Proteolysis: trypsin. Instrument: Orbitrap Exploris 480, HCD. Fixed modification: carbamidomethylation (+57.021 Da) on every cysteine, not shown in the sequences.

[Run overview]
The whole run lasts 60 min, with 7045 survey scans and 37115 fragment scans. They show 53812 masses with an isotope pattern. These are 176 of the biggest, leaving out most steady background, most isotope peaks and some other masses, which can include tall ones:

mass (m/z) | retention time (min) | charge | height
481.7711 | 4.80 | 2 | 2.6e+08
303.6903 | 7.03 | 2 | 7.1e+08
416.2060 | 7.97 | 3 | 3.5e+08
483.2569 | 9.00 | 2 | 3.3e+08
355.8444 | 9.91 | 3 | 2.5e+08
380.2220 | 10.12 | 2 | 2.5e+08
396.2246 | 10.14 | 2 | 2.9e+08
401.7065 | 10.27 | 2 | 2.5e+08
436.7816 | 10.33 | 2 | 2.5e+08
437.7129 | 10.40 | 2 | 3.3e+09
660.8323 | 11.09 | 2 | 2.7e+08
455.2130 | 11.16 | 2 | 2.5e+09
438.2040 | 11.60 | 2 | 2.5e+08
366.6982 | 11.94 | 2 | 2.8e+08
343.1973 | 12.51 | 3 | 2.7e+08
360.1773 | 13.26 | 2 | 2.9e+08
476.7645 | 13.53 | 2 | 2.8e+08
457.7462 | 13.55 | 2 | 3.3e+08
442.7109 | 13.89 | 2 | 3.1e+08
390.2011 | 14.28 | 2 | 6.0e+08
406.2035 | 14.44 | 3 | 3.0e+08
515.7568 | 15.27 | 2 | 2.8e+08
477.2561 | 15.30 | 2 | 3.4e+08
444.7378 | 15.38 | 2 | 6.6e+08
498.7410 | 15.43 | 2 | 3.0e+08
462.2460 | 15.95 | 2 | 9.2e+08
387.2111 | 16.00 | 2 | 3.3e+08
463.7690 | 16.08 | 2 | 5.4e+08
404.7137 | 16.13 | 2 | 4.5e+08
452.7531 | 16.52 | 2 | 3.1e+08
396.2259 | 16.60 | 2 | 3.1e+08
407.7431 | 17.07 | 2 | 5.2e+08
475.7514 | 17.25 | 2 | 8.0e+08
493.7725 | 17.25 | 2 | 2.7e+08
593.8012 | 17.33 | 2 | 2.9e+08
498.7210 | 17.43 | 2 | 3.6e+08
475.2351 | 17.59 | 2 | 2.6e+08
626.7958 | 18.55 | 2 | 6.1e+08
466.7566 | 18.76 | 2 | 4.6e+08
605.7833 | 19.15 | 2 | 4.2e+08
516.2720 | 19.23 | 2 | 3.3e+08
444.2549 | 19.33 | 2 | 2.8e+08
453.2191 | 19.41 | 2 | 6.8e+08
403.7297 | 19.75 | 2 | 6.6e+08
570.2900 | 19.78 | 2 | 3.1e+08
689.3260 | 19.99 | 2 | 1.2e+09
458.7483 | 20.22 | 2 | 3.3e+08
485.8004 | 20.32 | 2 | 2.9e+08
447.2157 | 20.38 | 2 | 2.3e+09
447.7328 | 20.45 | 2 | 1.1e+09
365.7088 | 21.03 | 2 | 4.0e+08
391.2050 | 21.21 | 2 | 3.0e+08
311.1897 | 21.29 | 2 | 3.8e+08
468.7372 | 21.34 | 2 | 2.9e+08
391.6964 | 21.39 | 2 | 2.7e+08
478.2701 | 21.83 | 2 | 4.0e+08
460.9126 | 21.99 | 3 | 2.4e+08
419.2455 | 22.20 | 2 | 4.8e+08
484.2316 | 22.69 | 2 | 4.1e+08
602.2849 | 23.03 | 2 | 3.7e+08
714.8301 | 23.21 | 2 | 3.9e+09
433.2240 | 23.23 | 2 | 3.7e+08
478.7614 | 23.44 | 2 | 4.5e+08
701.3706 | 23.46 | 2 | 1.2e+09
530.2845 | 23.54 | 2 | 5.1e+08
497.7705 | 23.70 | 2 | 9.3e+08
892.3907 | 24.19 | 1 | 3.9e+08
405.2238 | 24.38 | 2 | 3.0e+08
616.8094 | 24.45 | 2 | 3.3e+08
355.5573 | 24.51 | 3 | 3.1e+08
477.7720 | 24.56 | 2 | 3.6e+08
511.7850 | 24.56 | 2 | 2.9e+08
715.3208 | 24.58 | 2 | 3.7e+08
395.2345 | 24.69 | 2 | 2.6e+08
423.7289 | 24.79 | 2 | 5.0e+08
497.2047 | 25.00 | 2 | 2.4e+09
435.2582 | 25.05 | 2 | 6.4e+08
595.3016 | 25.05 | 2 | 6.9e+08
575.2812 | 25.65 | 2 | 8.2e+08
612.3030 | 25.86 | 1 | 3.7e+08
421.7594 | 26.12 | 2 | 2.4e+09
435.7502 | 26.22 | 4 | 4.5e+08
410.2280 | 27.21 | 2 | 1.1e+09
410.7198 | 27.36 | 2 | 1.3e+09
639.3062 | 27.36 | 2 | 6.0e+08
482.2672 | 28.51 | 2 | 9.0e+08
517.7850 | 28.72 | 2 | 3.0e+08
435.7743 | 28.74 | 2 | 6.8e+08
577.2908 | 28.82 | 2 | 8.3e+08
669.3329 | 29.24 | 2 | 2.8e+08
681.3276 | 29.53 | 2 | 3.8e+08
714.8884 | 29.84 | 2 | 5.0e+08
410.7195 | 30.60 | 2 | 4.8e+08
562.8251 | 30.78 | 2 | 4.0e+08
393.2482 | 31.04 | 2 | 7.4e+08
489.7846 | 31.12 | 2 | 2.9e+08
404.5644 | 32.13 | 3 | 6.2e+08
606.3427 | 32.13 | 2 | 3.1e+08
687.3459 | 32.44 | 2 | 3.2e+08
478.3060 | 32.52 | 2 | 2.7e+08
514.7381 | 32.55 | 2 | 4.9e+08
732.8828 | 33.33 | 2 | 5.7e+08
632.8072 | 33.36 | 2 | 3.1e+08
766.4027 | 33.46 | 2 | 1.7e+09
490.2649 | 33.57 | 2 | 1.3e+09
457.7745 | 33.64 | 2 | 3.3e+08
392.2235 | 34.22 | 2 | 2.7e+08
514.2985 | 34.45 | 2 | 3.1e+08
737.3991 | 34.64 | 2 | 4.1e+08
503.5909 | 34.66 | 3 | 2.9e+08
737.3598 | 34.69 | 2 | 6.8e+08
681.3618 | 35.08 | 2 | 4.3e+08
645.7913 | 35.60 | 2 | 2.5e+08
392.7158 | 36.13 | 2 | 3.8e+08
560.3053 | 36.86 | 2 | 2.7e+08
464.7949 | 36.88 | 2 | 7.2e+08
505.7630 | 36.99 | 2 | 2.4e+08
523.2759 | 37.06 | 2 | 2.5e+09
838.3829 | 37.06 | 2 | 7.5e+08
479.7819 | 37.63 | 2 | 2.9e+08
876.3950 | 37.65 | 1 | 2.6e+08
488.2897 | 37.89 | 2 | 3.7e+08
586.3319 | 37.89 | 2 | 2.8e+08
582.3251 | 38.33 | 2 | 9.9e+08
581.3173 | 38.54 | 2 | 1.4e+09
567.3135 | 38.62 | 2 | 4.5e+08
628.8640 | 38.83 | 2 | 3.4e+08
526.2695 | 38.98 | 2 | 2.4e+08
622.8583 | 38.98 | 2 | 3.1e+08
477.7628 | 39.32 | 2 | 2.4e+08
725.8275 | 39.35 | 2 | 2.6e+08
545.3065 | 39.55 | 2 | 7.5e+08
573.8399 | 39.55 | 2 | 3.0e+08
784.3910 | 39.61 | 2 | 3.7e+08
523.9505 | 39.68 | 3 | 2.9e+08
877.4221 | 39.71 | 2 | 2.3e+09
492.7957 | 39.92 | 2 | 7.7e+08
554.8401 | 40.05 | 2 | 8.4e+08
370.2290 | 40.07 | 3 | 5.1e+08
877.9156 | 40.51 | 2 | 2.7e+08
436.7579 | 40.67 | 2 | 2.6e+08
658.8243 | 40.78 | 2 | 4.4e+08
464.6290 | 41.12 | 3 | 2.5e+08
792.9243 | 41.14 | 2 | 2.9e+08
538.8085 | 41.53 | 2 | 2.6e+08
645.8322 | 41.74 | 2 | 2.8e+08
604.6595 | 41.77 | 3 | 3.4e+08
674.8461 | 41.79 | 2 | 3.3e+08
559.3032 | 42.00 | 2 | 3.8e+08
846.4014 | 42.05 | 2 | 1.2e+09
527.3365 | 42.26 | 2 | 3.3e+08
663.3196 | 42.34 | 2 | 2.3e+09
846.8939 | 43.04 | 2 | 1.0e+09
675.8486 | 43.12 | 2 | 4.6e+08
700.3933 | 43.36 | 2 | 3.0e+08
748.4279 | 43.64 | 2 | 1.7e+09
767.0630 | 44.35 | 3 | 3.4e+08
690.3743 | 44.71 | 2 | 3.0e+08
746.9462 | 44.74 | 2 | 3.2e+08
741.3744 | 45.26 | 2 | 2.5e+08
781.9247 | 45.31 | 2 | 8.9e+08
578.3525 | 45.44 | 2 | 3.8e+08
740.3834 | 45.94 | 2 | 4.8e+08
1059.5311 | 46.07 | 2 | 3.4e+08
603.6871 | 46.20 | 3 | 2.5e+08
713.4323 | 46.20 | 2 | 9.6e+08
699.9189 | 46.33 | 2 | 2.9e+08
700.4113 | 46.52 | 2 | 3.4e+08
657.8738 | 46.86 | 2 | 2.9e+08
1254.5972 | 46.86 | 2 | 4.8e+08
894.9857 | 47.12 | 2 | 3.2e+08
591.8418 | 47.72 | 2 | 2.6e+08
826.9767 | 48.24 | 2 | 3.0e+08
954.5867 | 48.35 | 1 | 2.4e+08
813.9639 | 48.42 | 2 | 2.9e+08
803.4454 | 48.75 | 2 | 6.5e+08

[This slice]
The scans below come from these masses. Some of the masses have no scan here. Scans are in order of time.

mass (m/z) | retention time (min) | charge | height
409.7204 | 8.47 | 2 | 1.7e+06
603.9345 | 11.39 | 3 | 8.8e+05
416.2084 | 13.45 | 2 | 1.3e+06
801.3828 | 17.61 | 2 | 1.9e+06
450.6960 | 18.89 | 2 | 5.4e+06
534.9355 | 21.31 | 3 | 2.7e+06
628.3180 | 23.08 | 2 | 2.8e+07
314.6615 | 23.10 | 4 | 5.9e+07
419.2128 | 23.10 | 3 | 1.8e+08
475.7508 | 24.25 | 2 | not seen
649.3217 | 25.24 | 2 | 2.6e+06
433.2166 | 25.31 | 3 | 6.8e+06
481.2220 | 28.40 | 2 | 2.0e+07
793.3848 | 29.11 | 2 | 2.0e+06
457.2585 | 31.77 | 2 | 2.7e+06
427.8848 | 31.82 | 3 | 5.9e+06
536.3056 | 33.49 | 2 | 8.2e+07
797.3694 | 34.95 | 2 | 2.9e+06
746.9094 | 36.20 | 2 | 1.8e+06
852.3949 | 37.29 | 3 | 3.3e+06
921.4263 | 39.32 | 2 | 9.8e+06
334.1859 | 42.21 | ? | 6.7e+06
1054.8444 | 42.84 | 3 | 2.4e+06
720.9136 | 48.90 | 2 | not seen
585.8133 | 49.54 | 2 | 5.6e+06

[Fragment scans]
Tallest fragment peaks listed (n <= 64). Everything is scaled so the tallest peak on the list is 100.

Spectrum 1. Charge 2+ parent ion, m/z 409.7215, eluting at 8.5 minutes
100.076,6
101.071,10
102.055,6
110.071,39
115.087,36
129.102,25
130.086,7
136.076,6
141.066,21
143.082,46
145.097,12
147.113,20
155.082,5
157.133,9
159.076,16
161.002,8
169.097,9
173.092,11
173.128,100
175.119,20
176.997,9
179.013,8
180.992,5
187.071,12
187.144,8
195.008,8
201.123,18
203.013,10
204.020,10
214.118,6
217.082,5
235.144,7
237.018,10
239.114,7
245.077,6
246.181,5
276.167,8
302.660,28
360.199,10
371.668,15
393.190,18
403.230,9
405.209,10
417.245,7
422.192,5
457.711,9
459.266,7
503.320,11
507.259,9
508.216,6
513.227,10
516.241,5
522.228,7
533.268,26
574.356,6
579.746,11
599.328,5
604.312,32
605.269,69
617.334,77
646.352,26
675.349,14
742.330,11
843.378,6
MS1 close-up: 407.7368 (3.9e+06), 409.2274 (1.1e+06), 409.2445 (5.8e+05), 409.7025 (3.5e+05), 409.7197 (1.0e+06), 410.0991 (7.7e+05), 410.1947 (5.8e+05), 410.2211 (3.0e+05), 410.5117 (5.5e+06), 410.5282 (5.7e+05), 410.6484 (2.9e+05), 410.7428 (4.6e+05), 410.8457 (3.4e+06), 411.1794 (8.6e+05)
Best match: ATLQETR [0.90]
Ion assignments:
m/z 101.07: immonium Q
m/z 102.06: immonium E
m/z 145.10: a2
m/z 155.08: b2-H2O
m/z 173.09: b2
m/z 175.12: y1
m/z 276.17: y2
m/z 405.21: y3
m/z 516.24: y4-NH3
m/z 533.27: y4
m/z 646.35: y5

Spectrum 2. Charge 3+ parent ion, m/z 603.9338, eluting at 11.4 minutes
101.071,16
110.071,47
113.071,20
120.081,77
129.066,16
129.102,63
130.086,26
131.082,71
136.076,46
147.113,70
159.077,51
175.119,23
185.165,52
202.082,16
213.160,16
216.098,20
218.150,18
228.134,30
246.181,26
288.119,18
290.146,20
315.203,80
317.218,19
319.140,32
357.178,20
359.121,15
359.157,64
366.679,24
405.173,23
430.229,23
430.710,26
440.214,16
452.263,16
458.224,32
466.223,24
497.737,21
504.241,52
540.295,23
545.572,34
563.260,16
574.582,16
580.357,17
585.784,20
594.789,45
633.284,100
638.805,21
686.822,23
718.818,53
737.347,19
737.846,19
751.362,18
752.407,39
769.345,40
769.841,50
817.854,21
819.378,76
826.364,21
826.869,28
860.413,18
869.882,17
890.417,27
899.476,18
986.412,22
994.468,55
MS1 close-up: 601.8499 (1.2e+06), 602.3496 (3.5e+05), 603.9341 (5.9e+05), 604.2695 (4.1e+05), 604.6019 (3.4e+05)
Best match: ASNTCEM[+15.9949]TFGDKHPAK [0.99]
Ion assignments:
m/z 110.07: immonium H
m/z 120.08: immonium F
m/z 129.10: y1-H2O
m/z 130.09: y1-NH3
m/z 131.08: a2
m/z 147.11: y1
m/z 159.08: b2
m/z 218.15: y2
m/z 315.20: y3
m/z 452.26: y4
m/z 580.36: y5
m/z 638.81: y11^2
m/z 686.82: y12-CH4SO^2
m/z 718.82: y12^2
m/z 737.35: y13-CH4SO^2
m/z 737.85: y13-CH4SO^2 iso1
m/z 752.41: y7
m/z 769.35: y13^2
m/z 769.84: y13^2 iso1
m/z 817.85: y14-NH3^2
m/z 826.36: y14^2
m/z 826.87: y14^2 iso1
m/z 869.88: y15^2
m/z 899.48: y8

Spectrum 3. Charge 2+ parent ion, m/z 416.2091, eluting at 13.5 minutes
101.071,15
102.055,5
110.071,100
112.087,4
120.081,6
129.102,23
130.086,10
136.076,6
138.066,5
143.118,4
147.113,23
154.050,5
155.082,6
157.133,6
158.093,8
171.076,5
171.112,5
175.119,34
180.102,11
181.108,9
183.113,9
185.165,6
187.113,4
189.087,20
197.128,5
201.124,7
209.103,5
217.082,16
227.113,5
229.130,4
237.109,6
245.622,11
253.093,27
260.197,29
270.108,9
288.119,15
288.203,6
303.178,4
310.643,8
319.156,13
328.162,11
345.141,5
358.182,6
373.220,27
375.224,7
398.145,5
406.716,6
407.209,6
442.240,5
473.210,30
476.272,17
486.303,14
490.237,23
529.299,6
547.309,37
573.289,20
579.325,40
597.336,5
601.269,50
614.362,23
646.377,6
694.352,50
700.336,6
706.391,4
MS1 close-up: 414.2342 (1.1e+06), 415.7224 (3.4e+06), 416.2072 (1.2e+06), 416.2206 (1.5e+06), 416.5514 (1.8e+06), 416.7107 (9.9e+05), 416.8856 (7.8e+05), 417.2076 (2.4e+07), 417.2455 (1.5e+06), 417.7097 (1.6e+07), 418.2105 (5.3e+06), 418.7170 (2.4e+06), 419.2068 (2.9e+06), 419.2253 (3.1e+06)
Best match: HDYLAGR [0.95]
Ion assignments:
m/z 110.07: immonium H
m/z 112.09: immonium R-NH3
m/z 136.08: immonium Y
m/z 158.09: y1-NH3
m/z 175.12: y1
m/z 253.09: b2
m/z 303.18: y3
m/z 398.15: b3-H2O
m/z 579.33: y5
m/z 694.35: y6
Looks chimeric with: SRNDQVATDLK (3+, m/z 416.22): y1 147.11, y2 260.20, b3 358.18, y3 375.22, b4 473.21, y4 476.27, y5 547.31, b5 601.27, y6 646.38, b6 700.34

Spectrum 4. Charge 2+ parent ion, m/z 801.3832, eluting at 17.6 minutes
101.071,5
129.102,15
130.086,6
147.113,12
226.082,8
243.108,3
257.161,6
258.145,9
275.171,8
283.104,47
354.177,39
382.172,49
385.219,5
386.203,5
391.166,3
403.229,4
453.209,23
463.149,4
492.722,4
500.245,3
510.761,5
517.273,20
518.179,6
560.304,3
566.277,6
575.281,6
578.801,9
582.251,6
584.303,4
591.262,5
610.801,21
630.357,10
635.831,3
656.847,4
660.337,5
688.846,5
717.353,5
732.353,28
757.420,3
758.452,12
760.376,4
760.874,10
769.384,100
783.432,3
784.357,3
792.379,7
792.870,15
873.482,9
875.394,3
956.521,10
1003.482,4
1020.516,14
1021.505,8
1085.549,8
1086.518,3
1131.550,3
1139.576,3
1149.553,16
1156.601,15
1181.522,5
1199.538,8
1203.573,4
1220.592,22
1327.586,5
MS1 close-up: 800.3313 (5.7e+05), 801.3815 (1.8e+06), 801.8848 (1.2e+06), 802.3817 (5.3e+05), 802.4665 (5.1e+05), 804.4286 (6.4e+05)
Best match: AN[-17.0265]GGVAEM[+15.9949]DKINQQK [0.75]; or anything else [0.25]
Ion assignments:
m/z 101.07: immonium Q
m/z 129.10: y1-H2O
m/z 130.09: y1-NH3
m/z 147.11: y1
m/z 226.08: b3
m/z 243.11: internal NQ
m/z 257.16: y2-H2O
m/z 258.15: y2-NH3
m/z 275.17: y2
m/z 283.10: b4
m/z 354.18: a5
m/z 382.17: b5
m/z 385.22: y3-H2O
m/z 386.20: y3-NH3
m/z 391.17: internal M[+15.9949]DK
m/z 403.23: y3
m/z 453.21: b6
m/z 463.15: internal AEM[+15.9949]D
m/z 500.25: y4-NH3
m/z 510.76: y8^2
m/z 517.27: y4
m/z 566.28: y9-H2O^2
m/z 575.28: y9^2
m/z 578.80: y10-CH4SO^2
m/z 582.25: b7
m/z 591.26: b12-H2O^2
m/z 610.80: y10^2
m/z 630.36: y5
m/z 656.85: y12-CH4SO^2
m/z 660.34: y11^2
m/z 688.85: y12^2
m/z 717.35: y13^2
m/z 758.45: y6
m/z 769.38: precursor-CH4SO^2
m/z 792.38: precursor-H2O^2
m/z 792.87: precursor-NH3^2
m/z 873.48: y7
m/z 956.52: y8-CH4SO
m/z 1003.48: y8-NH3
m/z 1020.52: y8
m/z 1131.55: y9-H2O
m/z 1149.55: y9
m/z 1156.60: y10-CH4SO
m/z 1181.52: b12-H2O
m/z 1199.54: b12
m/z 1203.57: y10-NH3
m/z 1220.59: y10
m/z 1327.59: b13

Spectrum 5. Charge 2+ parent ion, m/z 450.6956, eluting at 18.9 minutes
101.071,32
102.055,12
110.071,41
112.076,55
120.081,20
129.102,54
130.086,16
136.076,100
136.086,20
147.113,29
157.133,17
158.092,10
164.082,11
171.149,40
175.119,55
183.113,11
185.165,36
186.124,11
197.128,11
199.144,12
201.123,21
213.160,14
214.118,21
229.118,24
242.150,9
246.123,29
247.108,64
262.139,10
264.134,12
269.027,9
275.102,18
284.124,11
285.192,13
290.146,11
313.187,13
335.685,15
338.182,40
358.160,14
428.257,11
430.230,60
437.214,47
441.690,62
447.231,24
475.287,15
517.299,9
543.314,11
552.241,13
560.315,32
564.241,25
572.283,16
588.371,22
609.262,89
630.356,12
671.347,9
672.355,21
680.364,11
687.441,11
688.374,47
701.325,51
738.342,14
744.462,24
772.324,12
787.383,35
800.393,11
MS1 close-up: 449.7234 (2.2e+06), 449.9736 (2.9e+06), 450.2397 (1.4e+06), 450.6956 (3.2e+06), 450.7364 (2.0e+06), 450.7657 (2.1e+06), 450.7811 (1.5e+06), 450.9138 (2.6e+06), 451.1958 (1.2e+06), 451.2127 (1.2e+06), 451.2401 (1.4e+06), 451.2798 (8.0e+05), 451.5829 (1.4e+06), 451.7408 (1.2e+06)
Best match: QYGDFDR [0.99]
Ion assignments:
m/z 101.07: a1
m/z 120.08: immonium F
m/z 136.08: immonium Y
m/z 158.09: y1-NH3
m/z 175.12: y1
m/z 264.13: a2
m/z 275.10: b2-NH3
m/z 290.15: y2
m/z 437.21: y3
m/z 441.69: precursor-H2O^2
m/z 552.24: y4
m/z 609.26: y5
m/z 772.32: y6

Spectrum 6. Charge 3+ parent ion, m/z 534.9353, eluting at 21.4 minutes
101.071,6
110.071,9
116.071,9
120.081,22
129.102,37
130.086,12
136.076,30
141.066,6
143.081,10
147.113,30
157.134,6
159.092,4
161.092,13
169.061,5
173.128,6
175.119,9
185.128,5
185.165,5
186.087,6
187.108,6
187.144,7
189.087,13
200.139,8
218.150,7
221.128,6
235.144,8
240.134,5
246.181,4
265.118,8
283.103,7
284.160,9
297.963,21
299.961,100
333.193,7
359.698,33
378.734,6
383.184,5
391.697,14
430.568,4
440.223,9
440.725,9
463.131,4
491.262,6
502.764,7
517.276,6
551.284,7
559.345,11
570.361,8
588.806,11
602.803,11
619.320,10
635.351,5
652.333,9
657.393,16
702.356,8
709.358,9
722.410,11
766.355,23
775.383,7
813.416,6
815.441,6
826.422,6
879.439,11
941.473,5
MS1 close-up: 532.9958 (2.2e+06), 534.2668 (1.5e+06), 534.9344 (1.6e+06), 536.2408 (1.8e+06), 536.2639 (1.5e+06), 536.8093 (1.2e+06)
Best match: ANGGVAEMDKINQQK [0.90]
Ion assignments:
m/z 101.07: immonium Q
m/z 129.10: y1-H2O
m/z 130.09: y1-NH3
m/z 147.11: y1
m/z 169.06: b2-NH3
m/z 186.09: b2
m/z 283.10: b4-NH3
m/z 502.76: y8^2
m/z 517.28: y4
m/z 602.80: y10^2
m/z 652.33: y11^2
m/z 709.36: y13^2

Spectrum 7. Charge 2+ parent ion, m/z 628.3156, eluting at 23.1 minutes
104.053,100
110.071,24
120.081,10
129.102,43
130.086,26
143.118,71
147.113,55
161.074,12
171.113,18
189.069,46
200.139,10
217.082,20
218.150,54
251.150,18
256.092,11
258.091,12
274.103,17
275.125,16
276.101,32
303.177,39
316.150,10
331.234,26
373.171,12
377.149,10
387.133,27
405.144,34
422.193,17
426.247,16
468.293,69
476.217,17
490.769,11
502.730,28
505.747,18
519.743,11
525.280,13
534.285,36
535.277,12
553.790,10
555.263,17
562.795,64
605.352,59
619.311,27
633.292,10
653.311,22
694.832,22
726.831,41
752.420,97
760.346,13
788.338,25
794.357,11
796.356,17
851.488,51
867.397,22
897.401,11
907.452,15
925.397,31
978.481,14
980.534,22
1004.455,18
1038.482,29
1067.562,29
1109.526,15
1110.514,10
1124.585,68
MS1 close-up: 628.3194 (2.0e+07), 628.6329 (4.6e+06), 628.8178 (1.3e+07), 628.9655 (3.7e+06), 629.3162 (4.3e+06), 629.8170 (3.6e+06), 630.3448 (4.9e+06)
Best match: MGSEVFHHLAK [0.99]
Ion assignments:
m/z 104.05: immonium M
m/z 110.07: immonium H
m/z 120.08: immonium F
m/z 129.10: y1-H2O
m/z 130.09: y1-NH3
m/z 147.11: y1
m/z 161.07: a2
m/z 189.07: b2
m/z 200.14: y2-H2O
m/z 217.08: internal SE
m/z 218.15: y2
m/z 251.15: internal HL
m/z 256.09: internal GSE-H2O
m/z 258.09: b3-H2O
m/z 274.10: internal GSE
m/z 275.13: internal HH
m/z 276.10: b3
m/z 303.18: y5^2
m/z 316.15: internal SEV
m/z 331.23: y3
m/z 373.17: internal GSEV
m/z 377.15: a4
m/z 387.13: b4-H2O
m/z 405.14: b4
m/z 422.19: internal FHH
m/z 426.25: y7^2
m/z 468.29: y4
m/z 490.77: y8^2
m/z 519.74: b9^2
m/z 525.28: y9-H2O^2
m/z 534.29: y9^2
m/z 535.28: internal FHHL
m/z 553.79: y10-H2O^2
m/z 555.26: b10^2
m/z 562.80: y10^2
m/z 605.35: y5
m/z 619.31: precursor-H2O^2
m/z 752.42: y6
m/z 760.35: a7
m/z 788.34: b7
m/z 851.49: y7
m/z 897.40: a8
m/z 925.40: b8
m/z 980.53: y8
m/z 1038.48: b9
m/z 1067.56: y9
m/z 1109.53: b10
m/z 1124.59: y10

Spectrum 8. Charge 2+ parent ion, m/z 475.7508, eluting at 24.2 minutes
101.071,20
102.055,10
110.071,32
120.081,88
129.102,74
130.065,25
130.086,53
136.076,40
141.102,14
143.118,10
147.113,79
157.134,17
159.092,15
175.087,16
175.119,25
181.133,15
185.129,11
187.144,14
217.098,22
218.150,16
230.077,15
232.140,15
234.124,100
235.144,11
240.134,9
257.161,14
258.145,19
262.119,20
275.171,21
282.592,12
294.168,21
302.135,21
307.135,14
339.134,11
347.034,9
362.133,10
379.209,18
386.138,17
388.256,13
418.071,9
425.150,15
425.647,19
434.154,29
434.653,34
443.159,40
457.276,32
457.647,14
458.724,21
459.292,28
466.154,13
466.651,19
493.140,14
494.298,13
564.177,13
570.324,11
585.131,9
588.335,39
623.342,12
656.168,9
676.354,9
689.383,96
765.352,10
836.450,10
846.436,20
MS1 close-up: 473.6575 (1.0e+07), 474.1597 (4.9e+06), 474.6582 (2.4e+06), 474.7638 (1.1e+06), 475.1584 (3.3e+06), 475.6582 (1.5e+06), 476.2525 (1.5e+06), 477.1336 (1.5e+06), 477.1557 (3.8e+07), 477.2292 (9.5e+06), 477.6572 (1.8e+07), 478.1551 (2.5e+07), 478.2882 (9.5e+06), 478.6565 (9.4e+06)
Best match: NFTEALQK [0.99]
Ion assignments:
m/z 101.07: immonium Q
m/z 102.06: immonium E
m/z 120.08: immonium F
m/z 129.10: y1-H2O
m/z 130.09: y1-NH3
m/z 147.11: y1
m/z 234.12: a2
m/z 257.16: y2-H2O
m/z 258.15: y2-NH3
m/z 262.12: b2
m/z 275.17: y2
m/z 302.14: internal TEA
m/z 388.26: y3
m/z 459.29: y4
m/z 570.32: y5-H2O
m/z 588.34: y5
m/z 689.38: y6
m/z 836.45: y7

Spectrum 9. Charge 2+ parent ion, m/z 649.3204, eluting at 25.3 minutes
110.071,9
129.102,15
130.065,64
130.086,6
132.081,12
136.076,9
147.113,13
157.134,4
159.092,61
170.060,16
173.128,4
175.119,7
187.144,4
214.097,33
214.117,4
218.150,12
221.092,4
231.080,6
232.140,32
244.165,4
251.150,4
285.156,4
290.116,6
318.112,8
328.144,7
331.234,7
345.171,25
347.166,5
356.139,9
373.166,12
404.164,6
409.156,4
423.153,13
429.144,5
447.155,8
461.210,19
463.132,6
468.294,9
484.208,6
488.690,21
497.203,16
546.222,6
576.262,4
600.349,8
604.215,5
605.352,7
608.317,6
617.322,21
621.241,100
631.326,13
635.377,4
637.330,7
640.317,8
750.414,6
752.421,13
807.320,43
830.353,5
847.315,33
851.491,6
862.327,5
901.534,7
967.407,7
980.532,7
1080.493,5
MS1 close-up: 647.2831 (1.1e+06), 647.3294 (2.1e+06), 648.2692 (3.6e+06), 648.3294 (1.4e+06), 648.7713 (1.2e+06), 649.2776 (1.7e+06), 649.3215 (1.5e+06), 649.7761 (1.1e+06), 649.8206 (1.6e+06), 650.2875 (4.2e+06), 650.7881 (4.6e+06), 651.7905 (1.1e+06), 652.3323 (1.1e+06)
Relative to scan 7, the neutral mass is about 42.01 Da heavier. The peaks in common include scan 7's y1, y2, y3, y4, y5, y6, y7 and y8. Moved by the same mass: scan 7's b2 to 231.08, b3 to 318.11, b4 to 447.16, b7 to 830.35, b8 to 967.41.
Best match: [+26.0157]-M[+15.9949]GSEVFHHLAK [0.85]; or anything else [0.15]
Ion assignments:
m/z 110.07: immonium H
m/z 129.10: y1-H2O
m/z 130.09: y1-NH3
m/z 147.11: y1
m/z 218.15: y2
m/z 231.08: b2
m/z 290.12: a3
m/z 318.11: b3
m/z 331.23: y3
m/z 429.14: b4-H2O
m/z 447.16: b4
m/z 468.29: y4
m/z 484.21: b8^2
m/z 546.22: b5
m/z 605.35: y5
m/z 617.32: precursor-CH4SO^2
m/z 640.32: precursor-H2O^2
m/z 752.42: y6
m/z 830.35: b7
m/z 851.49: y7
m/z 967.41: b8
m/z 980.53: y8
m/z 1080.49: b9

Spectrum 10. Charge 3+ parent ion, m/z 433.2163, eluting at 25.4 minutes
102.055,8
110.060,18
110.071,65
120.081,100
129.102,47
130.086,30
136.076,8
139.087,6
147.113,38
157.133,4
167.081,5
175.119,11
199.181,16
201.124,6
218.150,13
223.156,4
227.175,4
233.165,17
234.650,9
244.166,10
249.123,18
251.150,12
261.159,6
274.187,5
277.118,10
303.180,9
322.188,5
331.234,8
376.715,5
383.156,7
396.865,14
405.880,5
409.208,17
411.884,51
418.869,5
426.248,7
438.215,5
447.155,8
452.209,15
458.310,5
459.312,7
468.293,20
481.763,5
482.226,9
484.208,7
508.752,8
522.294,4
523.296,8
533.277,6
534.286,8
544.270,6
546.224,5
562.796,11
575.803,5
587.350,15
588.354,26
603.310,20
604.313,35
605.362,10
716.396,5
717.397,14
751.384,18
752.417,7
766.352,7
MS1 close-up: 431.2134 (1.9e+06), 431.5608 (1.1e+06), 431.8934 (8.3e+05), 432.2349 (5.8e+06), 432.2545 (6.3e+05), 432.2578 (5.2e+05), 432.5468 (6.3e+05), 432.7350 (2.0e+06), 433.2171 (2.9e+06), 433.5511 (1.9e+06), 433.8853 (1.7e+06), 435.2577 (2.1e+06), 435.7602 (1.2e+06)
Same neutral mass as scan 9, in a different charge state and at about the same time. Recurring here: that scan's b4, b5, b8^2, y1, y2, y3, y4 and y6.
Best match: [+26.0157]-M[+15.9949]GSEVFHHLAK [0.90]
Ion assignments:
m/z 102.06: immonium E
m/z 110.07: immonium H
m/z 120.08: immonium F
m/z 129.10: y1-H2O
m/z 130.09: y1-NH3
m/z 147.11: y1
m/z 167.08: b2-CH4SO
m/z 201.12: y2-NH3
m/z 218.15: y2
m/z 223.16: internal HL-CO
m/z 234.65: y4^2
m/z 251.15: internal HL
m/z 303.18: y5^2
m/z 322.19: internal HLA
m/z 331.23: y3
m/z 376.72: y6^2
m/z 383.16: b4-CH4SO
m/z 411.88: precursor-CH4SO^3
m/z 426.25: y7^2
m/z 447.16: b4
m/z 468.29: y4
m/z 481.76: y8-H2O^2
m/z 482.23: b5-CH4SO
m/z 484.21: b8^2
m/z 534.29: y9^2
m/z 546.22: b5
m/z 562.80: y10^2
m/z 752.42: y6
m/z 766.35: b7-CH4SO

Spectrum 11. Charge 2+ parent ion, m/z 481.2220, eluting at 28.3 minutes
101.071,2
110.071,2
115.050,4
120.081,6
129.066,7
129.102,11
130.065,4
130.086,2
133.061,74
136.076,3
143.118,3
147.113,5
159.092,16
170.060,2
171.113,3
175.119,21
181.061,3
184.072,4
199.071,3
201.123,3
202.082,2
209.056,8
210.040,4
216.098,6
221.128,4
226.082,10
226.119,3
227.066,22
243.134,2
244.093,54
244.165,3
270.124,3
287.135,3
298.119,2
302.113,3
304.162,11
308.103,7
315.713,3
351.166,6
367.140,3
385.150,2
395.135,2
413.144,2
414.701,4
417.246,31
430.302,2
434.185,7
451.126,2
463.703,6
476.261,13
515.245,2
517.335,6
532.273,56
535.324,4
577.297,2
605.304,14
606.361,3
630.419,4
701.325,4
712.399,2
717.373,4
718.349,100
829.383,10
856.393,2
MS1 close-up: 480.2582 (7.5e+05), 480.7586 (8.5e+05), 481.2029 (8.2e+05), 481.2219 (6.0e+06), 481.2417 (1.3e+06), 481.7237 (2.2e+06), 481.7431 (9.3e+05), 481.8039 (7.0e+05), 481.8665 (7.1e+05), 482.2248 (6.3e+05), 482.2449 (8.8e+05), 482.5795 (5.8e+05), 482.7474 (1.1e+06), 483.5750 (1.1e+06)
Best match: DQWDIER [0.99]
Ion assignments:
m/z 101.07: immonium Q
m/z 159.09: immonium W
m/z 175.12: y1
m/z 216.10: a2
m/z 226.08: b2-H2O
m/z 227.07: b2-NH3
m/z 243.13: internal IE
m/z 244.09: b2
m/z 287.14: y2-NH3
m/z 302.11: internal WD
m/z 304.16: y2
m/z 351.17: y5-NH3^2
m/z 413.14: b3-NH3
m/z 414.70: y6-H2O^2
m/z 417.25: y3
m/z 515.25: y4-NH3
m/z 532.27: y4
m/z 701.33: y5-NH3
m/z 718.35: y5
m/z 829.38: y6-NH3

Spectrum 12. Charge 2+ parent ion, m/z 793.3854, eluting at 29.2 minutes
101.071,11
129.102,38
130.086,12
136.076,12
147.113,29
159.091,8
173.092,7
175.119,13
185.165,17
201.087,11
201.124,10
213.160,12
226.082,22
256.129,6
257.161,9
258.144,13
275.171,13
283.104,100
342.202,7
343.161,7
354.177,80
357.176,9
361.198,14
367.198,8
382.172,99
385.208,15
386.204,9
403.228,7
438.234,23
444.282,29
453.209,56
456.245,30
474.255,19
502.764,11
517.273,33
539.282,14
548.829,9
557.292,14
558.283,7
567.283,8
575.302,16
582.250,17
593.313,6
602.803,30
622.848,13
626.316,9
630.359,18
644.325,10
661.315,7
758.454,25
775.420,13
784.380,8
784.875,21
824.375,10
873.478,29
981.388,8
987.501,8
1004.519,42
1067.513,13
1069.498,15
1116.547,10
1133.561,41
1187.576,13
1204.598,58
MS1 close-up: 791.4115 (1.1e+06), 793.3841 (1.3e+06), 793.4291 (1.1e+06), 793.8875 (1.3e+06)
Compared with scan 6, this peptide measures about 17.03 Da lighter. Shared peaks include that scan's y1, y4, y8^2 and y10^2.
Best match: AN[-17.0265]GGVAEMDKINQQK [0.70]; or anything else [0.30]
Ion assignments:
m/z 101.07: immonium Q
m/z 129.10: y1-H2O
m/z 130.09: y1-NH3
m/z 147.11: y1
m/z 173.09: internal AE-CO
m/z 201.09: internal AE
m/z 226.08: b3
m/z 257.16: y2-H2O
m/z 258.14: y2-NH3
m/z 275.17: y2
m/z 283.10: b4
m/z 354.18: a5
m/z 357.18: internal GVAE
m/z 382.17: b5
m/z 386.20: y3-NH3
m/z 403.23: y3
m/z 453.21: b6
m/z 502.76: y8^2
m/z 517.27: y4
m/z 558.28: y9-H2O^2
m/z 567.28: y9^2
m/z 582.25: b7
m/z 602.80: y10^2
m/z 630.36: y5
m/z 758.45: y6
m/z 784.38: precursor-H2O^2
m/z 784.88: precursor-NH3^2
m/z 873.48: y7
m/z 987.50: y8-NH3
m/z 1004.52: y8
m/z 1069.50: b11
m/z 1133.56: y9
m/z 1187.58: y10-NH3
m/z 1204.60: y10

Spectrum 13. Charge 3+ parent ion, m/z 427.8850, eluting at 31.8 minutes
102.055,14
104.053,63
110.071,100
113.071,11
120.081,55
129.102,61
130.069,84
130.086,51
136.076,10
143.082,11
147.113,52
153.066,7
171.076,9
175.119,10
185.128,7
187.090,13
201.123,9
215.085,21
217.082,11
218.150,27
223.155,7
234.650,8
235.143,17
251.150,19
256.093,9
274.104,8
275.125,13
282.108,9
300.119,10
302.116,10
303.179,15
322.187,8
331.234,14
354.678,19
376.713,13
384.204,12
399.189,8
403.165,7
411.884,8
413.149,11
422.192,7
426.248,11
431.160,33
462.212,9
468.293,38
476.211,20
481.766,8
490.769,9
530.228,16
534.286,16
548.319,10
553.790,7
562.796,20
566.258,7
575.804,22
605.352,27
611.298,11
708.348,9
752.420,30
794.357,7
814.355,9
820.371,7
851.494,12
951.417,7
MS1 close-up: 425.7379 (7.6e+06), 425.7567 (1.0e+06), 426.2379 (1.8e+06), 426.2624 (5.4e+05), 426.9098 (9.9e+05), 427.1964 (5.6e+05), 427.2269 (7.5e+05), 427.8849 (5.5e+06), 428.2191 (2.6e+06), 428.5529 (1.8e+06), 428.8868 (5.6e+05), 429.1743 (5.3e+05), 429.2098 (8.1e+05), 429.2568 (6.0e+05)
Against scan 9, this peptide measures about 15.99 Da lighter. The peaks in common include scan 9's y1, y2, y3, y4, y5, y6 and y7. Shifted by that mass: that scan's b2 to 215.09, b3 to 302.12, b4 to 431.16, b5 to 530.23, b7 to 814.36.
Best match: [+26.0157]-MGSEVFHHLAK [0.85]; or anything else [0.15]
Ion assignments:
m/z 102.06: immonium E
m/z 104.05: immonium M
m/z 110.07: immonium H
m/z 120.08: immonium F
m/z 129.10: y1-H2O
m/z 130.07: a1
m/z 130.09: y1-NH3
m/z 147.11: y1
m/z 185.13: internal LA
m/z 187.09: a2
m/z 201.12: y2-NH3
m/z 215.09: b2
m/z 217.08: internal SE
m/z 218.15: y2
m/z 223.16: internal HL-CO
m/z 234.65: y4^2
m/z 251.15: internal HL
m/z 256.09: internal GSE-H2O
m/z 274.10: internal GSE
m/z 275.13: internal HH
m/z 302.12: b3
m/z 303.18: y5^2
m/z 322.19: internal HLA
m/z 331.23: y3
m/z 376.71: y6^2
m/z 384.20: internal VFH
m/z 403.17: a4
m/z 413.15: b4-H2O
m/z 422.19: internal FHH
m/z 426.25: y7^2
m/z 431.16: b4
m/z 468.29: y4
m/z 476.21: b8^2
m/z 481.77: y8-H2O^2
m/z 490.77: y8^2
m/z 530.23: b5
m/z 534.29: y9^2
m/z 553.79: y10-H2O^2
m/z 562.80: y10^2
m/z 605.35: y5
m/z 752.42: y6
m/z 814.36: b7
m/z 851.49: y7
m/z 951.42: b8

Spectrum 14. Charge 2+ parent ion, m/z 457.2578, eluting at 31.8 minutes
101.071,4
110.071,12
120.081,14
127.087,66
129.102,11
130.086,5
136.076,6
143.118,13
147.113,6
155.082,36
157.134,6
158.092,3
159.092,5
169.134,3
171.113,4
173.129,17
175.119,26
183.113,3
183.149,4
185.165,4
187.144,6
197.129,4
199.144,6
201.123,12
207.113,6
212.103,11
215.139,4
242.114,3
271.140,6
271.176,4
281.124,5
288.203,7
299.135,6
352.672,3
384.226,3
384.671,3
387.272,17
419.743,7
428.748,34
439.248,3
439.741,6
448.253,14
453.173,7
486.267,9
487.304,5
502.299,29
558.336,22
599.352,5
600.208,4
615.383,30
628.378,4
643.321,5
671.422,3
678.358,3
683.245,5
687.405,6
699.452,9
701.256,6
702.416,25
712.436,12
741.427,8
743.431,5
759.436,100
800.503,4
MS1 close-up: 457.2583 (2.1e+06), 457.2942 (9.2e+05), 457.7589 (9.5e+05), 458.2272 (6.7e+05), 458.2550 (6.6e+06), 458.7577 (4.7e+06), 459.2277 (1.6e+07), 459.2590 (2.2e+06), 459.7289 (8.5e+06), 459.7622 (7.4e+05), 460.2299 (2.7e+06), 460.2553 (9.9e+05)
Best match: GPGSLDVLR [0.99]
Ion assignments:
m/z 127.09: a2
m/z 155.08: b2
m/z 158.09: y1-NH3
m/z 173.13: internal SL-CO
m/z 175.12: y1
m/z 183.11: internal SL-H2O
m/z 201.12: internal SL
m/z 212.10: b3
m/z 242.11: internal PGS
m/z 271.14: a4
m/z 271.18: y2-NH3
m/z 281.12: b4-H2O
m/z 288.20: y2
m/z 299.14: b4
m/z 387.27: y3
m/z 419.74: y8-H2O^2
m/z 428.75: y8^2
m/z 448.25: precursor-H2O^2
m/z 502.30: y4
m/z 615.38: y5
m/z 702.42: y6
m/z 741.43: y7-H2O
m/z 759.44: y7

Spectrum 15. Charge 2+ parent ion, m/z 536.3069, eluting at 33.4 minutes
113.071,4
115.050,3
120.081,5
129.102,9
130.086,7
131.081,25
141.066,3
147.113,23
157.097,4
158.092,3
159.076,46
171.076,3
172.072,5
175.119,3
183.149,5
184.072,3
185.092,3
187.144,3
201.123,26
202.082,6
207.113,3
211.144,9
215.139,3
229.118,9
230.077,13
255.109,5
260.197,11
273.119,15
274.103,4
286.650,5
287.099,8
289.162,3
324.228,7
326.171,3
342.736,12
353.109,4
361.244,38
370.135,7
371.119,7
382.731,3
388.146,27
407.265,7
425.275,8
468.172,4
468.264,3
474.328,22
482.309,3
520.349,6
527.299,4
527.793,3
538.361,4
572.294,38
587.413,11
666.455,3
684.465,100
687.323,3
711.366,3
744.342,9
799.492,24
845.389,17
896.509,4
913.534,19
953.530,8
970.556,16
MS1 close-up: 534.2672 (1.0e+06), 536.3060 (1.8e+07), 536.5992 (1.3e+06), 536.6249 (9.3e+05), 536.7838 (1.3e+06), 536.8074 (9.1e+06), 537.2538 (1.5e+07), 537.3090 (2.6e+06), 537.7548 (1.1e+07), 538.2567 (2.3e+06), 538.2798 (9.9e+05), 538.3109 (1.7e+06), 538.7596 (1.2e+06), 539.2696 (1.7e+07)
Best match: TGNDPIITLK [0.99]
Ion assignments:
m/z 129.10: y1-H2O
m/z 130.09: y1-NH3
m/z 131.08: a2
m/z 141.07: b2-H2O
m/z 147.11: y1
m/z 159.08: b2
m/z 172.07: internal GN
m/z 183.15: internal PI-CO
m/z 187.14: internal IT-CO
m/z 202.08: internal ND-CO
m/z 211.14: internal PI
m/z 215.14: internal IT
m/z 230.08: internal ND
m/z 255.11: b3-H2O
m/z 260.20: y2
m/z 273.12: b3
m/z 287.10: internal GND
m/z 324.23: internal PII
m/z 326.17: internal DPI
m/z 342.74: y6^2
m/z 361.24: y3
m/z 370.14: b4-H2O
m/z 371.12: b4-NH3
m/z 388.15: b4
m/z 425.28: internal PIIT
m/z 468.17: b5-NH3
m/z 474.33: y4
m/z 527.30: precursor-H2O^2
m/z 527.79: precursor-NH3^2
m/z 538.36: internal PIITL
m/z 587.41: y5
m/z 666.46: y6-H2O
m/z 684.47: y6
m/z 711.37: b7
m/z 799.49: y7
m/z 896.51: y8-NH3
m/z 913.53: y8
m/z 953.53: y9-NH3
m/z 970.56: y9
Looks chimeric with: DLTGDPWGGR (2+, m/z 537.25): y1 175.12, b2 229.12, y3 289.16, y5 572.29, y6 687.32, y7 744.34, y8 845.39

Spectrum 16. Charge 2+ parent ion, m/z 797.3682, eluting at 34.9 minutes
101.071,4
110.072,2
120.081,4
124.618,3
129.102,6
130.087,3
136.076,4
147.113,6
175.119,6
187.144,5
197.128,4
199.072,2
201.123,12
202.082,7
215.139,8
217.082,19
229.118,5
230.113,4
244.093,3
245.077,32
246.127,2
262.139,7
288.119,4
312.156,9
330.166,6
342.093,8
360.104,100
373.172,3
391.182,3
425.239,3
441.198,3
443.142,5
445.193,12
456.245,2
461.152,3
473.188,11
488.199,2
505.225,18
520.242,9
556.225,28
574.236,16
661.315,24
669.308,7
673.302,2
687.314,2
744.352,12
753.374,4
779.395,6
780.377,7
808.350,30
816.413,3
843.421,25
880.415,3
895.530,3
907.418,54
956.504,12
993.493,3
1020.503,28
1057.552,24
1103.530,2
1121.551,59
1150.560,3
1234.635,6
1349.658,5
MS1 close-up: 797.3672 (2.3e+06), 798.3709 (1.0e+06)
Best match: DEDITIVM[+15.9949]GVNEDK [0.99]
Ion assignments:
m/z 129.10: y1-H2O
m/z 130.09: y1-NH3
m/z 147.11: y1
m/z 187.14: internal IT-CO
m/z 197.13: internal IT-H2O
m/z 201.12: internal DI-CO
m/z 215.14: internal IT
m/z 217.08: a2
m/z 229.12: internal DI
m/z 244.09: internal NE
m/z 245.08: b2
m/z 262.14: y2
m/z 312.16: internal DIT-H2O
m/z 330.17: internal DIT
m/z 342.09: b3-H2O
m/z 360.10: b3
m/z 373.17: y3-H2O
m/z 391.18: y3
m/z 445.19: a4
m/z 473.19: b4
m/z 488.20: y4-NH3
m/z 505.23: y4
m/z 556.23: b5-H2O
m/z 574.24: b5
m/z 661.32: y6
m/z 669.31: b6-H2O
m/z 687.31: b6
m/z 744.35: y7-CH4SO
m/z 808.35: y7
m/z 843.42: y8-CH4SO
m/z 907.42: y8
m/z 956.50: y9-CH4SO
m/z 1020.50: y9
m/z 1057.55: y10-CH4SO
m/z 1103.53: y10-H2O
m/z 1121.55: y10
m/z 1234.64: y11
m/z 1349.66: y12

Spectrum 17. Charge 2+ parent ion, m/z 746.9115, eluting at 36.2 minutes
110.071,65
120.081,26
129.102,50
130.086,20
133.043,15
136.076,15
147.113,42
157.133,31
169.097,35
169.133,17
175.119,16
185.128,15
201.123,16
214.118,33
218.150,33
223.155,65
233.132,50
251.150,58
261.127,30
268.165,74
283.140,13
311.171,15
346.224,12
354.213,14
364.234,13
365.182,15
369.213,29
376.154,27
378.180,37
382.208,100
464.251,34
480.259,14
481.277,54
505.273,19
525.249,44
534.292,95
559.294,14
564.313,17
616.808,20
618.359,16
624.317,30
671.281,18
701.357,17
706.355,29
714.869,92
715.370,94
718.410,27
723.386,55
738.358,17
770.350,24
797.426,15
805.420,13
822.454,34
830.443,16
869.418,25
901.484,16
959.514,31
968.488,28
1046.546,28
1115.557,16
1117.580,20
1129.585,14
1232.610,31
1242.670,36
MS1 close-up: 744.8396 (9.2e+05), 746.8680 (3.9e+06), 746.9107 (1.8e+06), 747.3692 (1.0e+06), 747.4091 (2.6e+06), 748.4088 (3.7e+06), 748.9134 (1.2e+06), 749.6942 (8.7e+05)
Best match: HIIEAVVDLQNNK [0.90]
Ion assignments:
m/z 110.07: immonium H
m/z 129.10: y1-H2O
m/z 130.09: y1-NH3
m/z 147.11: y1
m/z 223.16: a2
m/z 251.15: b2
m/z 346.22: b3-H2O
m/z 364.23: b3
m/z 564.31: b5
m/z 830.44: y7
m/z 1129.59: y10
m/z 1242.67: y11
Looks chimeric with: M[+15.9949]LDASHVVVFCAK (2+, m/z 746.87): y2 218.15, b2 261.13, b3 376.15, y3 378.18, y4 525.25, y5 624.32, b6 671.28, y6 723.39, b7 770.35, y7 822.45, b8 869.42, y8 959.51, b9 968.49, y9 1046.55, b10 1115.56, y10 1117.58, y11 1232.61

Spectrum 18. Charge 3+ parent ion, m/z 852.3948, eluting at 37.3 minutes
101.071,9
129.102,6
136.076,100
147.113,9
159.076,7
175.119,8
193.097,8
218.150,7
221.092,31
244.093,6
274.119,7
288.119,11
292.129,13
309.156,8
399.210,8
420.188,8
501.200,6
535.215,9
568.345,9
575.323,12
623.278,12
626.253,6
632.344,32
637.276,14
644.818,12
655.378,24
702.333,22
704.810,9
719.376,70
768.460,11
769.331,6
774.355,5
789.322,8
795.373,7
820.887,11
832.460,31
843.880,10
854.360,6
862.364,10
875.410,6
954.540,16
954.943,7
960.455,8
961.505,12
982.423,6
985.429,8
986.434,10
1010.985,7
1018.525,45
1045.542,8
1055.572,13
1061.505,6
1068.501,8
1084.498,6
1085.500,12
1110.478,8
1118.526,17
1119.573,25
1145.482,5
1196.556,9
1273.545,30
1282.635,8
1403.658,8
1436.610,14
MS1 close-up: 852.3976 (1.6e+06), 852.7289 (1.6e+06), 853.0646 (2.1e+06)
Best match: YGAQDISAHDSGAYTGEISGPM[+15.9949]LAK [0.99]
Ion assignments:
m/z 101.07: immonium Q
m/z 129.10: y1-H2O
m/z 136.08: immonium Y
m/z 147.11: y1
m/z 159.08: internal SA
m/z 193.10: a2
m/z 218.15: y2
m/z 221.09: b2
m/z 244.09: internal QD
m/z 274.12: b3-H2O
m/z 288.12: internal TGE
m/z 292.13: b3
m/z 420.19: b4
m/z 535.22: b5
m/z 568.35: y6-CH4SO
m/z 575.32: y5
m/z 632.34: y6
m/z 637.28: b13^2
m/z 655.38: y7-CH4SO
m/z 719.38: y7
m/z 768.46: y8-CH4SO
m/z 769.33: b15^2
m/z 789.32: b16-NH3^2
m/z 832.46: y8
m/z 862.36: b17^2
m/z 875.41: y17^2
m/z 961.51: y9
m/z 982.42: b20-NH3^2
m/z 1010.99: y20^2
m/z 1018.53: y10
m/z 1055.57: y11-CH4SO
m/z 1068.50: y21^2
m/z 1119.57: y11
m/z 1145.48: b11
m/z 1196.56: y24^2
m/z 1273.55: b13
m/z 1282.64: y12
m/z 1436.61: b14

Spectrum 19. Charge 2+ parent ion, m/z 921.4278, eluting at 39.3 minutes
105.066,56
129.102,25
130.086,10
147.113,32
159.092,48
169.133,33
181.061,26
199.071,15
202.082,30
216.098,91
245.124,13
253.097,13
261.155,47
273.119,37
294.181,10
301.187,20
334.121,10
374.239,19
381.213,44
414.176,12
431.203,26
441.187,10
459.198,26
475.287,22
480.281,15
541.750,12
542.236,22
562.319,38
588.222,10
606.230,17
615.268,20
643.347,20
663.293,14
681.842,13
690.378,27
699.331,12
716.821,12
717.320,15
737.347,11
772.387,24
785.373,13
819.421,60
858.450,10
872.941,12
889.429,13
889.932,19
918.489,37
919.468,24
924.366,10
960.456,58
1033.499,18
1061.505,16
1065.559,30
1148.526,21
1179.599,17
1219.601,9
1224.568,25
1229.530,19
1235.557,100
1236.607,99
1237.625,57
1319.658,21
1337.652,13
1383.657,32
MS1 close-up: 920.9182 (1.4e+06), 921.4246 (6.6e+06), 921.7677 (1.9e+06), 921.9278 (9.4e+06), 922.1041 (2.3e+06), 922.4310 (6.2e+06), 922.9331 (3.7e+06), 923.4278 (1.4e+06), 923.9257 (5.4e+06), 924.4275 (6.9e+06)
Best match: SGGAWM[+15.9949]GNFVEQSTLNK [0.99]
Ion assignments:
m/z 129.10: y1-H2O
m/z 130.09: y1-NH3
m/z 147.11: y1
m/z 159.09: immonium W
m/z 202.08: b3
m/z 216.10: internal QS
m/z 245.12: a4
m/z 261.16: y2
m/z 273.12: b4
m/z 334.12: internal WM[+15.9949]
m/z 374.24: y3
m/z 431.20: a5
m/z 441.19: b5-H2O
m/z 459.20: b5
m/z 475.29: y4
m/z 542.24: b6-CH4SO
m/z 562.32: y5
m/z 588.22: b6-H2O
m/z 606.23: b6
m/z 690.38: y6
m/z 785.37: y13^2
m/z 819.42: y7
m/z 889.43: precursor-CH4SO^2
m/z 889.93: precursor-CH4SO^2 iso1
m/z 918.49: y8
m/z 924.37: b9
m/z 1065.56: y9
m/z 1179.60: y10
m/z 1219.60: y11-NH3
m/z 1319.66: y12-CH4SO
m/z 1383.66: y12

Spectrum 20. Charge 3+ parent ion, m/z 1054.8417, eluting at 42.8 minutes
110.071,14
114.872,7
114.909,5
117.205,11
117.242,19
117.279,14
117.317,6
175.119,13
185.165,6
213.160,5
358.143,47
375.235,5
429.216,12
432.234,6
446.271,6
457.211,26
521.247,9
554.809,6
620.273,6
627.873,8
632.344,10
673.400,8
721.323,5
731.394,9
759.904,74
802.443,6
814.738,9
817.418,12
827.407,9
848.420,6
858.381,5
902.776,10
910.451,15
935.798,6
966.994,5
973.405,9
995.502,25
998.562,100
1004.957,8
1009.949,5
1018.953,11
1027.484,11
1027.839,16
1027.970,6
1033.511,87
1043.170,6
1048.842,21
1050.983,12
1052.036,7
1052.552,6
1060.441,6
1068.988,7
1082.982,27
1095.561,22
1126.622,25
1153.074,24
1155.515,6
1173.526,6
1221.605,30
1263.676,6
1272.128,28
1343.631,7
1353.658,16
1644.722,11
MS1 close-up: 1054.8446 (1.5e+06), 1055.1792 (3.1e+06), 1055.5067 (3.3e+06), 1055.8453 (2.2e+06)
Best match: [-17.0265]-QVM[+15.9949]VYTHDSIGLGEDGPTHQPVEQVASLR [0.99]
Ion assignments:
m/z 110.07: immonium H
m/z 175.12: y1
m/z 358.14: b3
m/z 375.24: y3
m/z 429.22: a4
m/z 446.27: y4
m/z 457.21: b4
m/z 554.81: y10-H2O^2
m/z 620.27: b5
m/z 632.34: y11^2
m/z 673.40: y6
m/z 721.32: b6
m/z 731.39: y13^2
m/z 759.90: y14^2
m/z 802.44: y7
m/z 817.42: y15^2
m/z 858.38: b7
m/z 910.45: y17^2
m/z 935.80: y26^3
m/z 966.99: y18^2
m/z 973.41: b8
m/z 995.50: y19^2
m/z 998.56: y9
m/z 1009.95: b19-H2O^2
m/z 1018.95: b19^2
m/z 1033.51: precursor-CH4SO^3
m/z 1048.84: precursor-H2O^3
m/z 1052.04: y20^2
m/z 1060.44: b9
m/z 1082.98: b20^2
m/z 1095.56: y21^2
m/z 1126.62: y10
m/z 1153.07: y22^2
m/z 1155.52: b10-H2O
m/z 1173.53: b10
m/z 1221.61: y23^2
m/z 1263.68: y11
m/z 1272.13: y24^2
m/z 1343.63: b12
m/z 1353.66: y25^2
m/z 1644.72: b15

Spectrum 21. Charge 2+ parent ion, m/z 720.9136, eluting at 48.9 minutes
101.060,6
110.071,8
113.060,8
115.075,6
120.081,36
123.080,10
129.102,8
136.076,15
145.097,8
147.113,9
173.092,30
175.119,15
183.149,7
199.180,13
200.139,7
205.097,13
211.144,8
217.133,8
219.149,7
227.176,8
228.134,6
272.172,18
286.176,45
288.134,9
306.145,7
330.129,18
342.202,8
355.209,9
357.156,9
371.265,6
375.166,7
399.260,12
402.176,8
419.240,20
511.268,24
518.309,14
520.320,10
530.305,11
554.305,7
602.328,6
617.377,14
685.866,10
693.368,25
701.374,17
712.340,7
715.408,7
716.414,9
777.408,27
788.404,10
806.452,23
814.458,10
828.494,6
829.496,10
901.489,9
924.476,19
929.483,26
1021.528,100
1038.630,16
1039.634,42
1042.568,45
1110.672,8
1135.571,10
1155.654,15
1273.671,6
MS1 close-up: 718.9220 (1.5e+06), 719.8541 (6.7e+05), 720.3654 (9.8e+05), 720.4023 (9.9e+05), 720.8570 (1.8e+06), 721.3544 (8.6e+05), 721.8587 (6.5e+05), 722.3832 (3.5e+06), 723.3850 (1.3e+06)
Best match: TALILDIFAQHAK [0.99]
Ion assignments:
m/z 110.07: immonium H
m/z 120.08: immonium F
m/z 129.10: y1-H2O
m/z 145.10: a2
m/z 147.11: y1
m/z 173.09: b2
m/z 200.14: y2-H2O
m/z 286.18: b3
m/z 342.20: internal ILD
m/z 355.21: y3
m/z 371.27: a4
m/z 399.26: b4
m/z 554.31: y5
m/z 701.37: y6
m/z 814.46: y7
m/z 929.48: y8
m/z 1042.57: y9
m/z 1155.65: y10
Looks chimeric with: FGTNPFCVVFPR (2+, m/z 720.86): y1 175.12, b2 205.10, y2 272.17, b3 306.15, y3 419.24, y4 518.31, y5 617.38, y6 777.41, y7 924.48, y8 1021.53, y9 1135.57

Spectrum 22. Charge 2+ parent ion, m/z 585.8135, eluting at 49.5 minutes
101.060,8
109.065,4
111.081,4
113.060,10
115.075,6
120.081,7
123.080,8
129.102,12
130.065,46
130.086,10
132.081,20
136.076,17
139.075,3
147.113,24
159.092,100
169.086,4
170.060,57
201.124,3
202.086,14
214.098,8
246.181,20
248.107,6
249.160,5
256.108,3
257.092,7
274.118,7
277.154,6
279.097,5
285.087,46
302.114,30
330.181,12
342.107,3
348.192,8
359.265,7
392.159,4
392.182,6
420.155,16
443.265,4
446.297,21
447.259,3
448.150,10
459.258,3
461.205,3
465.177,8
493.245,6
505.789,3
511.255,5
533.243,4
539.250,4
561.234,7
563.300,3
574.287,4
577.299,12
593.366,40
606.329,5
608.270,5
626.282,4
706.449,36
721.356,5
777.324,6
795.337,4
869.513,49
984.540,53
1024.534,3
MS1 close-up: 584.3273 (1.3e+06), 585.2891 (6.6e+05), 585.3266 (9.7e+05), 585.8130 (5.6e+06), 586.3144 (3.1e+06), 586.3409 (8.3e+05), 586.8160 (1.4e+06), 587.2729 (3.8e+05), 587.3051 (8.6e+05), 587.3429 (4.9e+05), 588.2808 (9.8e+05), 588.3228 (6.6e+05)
Best match: WDYLFSIVK [0.98]
Ion assignments:
m/z 120.08: immonium F
m/z 129.10: y1-H2O
m/z 130.09: y1-NH3
m/z 136.08: immonium Y
m/z 147.11: y1
m/z 159.09: immonium W
m/z 201.12: internal SI
m/z 246.18: y2
m/z 249.16: internal YL-CO
m/z 274.12: a2
m/z 277.15: internal YL
m/z 279.10: internal DY
m/z 302.11: b2
m/z 330.18: internal LFS-H2O
m/z 348.19: internal LFS
m/z 359.27: y3
m/z 392.18: internal DYL
m/z 446.30: y4
m/z 447.26: internal FSIV
m/z 465.18: b3
m/z 511.26: internal YLFS
m/z 539.25: internal DYLF
m/z 577.30: precursor-NH3^2
m/z 593.37: y5
m/z 706.45: y6
m/z 869.51: y7
m/z 984.54: y8

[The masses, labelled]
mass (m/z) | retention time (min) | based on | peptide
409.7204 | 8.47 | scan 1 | ATLQETR
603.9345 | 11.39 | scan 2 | ASNTCEM[+15.9949]TFGDKHPAK
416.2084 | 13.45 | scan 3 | HDYLAGR
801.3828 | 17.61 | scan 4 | AN[-17.0265]GGVAEM[+15.9949]DKINQQK (uncertain)
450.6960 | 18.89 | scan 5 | QYGDFDR
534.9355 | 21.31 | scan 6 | ANGGVAEMDKINQQK
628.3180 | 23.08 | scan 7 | MGSEVFHHLAK
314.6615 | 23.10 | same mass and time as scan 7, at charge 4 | MGSEVFHHLAK
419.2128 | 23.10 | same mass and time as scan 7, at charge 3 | MGSEVFHHLAK
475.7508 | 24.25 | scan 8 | NFTEALQK
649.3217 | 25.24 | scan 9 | [+26.0157]-M[+15.9949]GSEVFHHLAK
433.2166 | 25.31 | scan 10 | [+26.0157]-M[+15.9949]GSEVFHHLAK
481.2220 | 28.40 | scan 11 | DQWDIER
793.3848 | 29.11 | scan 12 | AN[-17.0265]GGVAEMDKINQQK (uncertain)
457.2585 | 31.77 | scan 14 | GPGSLDVLR
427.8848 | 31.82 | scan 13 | [+26.0157]-MGSEVFHHLAK
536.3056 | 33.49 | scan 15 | TGNDPIITLK
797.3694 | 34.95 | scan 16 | DEDITIVM[+15.9949]GVNEDK
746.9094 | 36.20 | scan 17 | HIIEAVVDLQNNK
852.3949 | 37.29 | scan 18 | YGAQDISAHDSGAYTGEISGPM[+15.9949]LAK
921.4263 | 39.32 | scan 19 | SGGAWM[+15.9949]GNFVEQSTLNK
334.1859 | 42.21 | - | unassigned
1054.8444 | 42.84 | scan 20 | [-17.0265]-QVM[+15.9949]VYTHDSIGLGEDGPTHQPVEQVASLR
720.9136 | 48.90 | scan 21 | TALILDIFAQHAK
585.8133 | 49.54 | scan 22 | WDYLFSIVK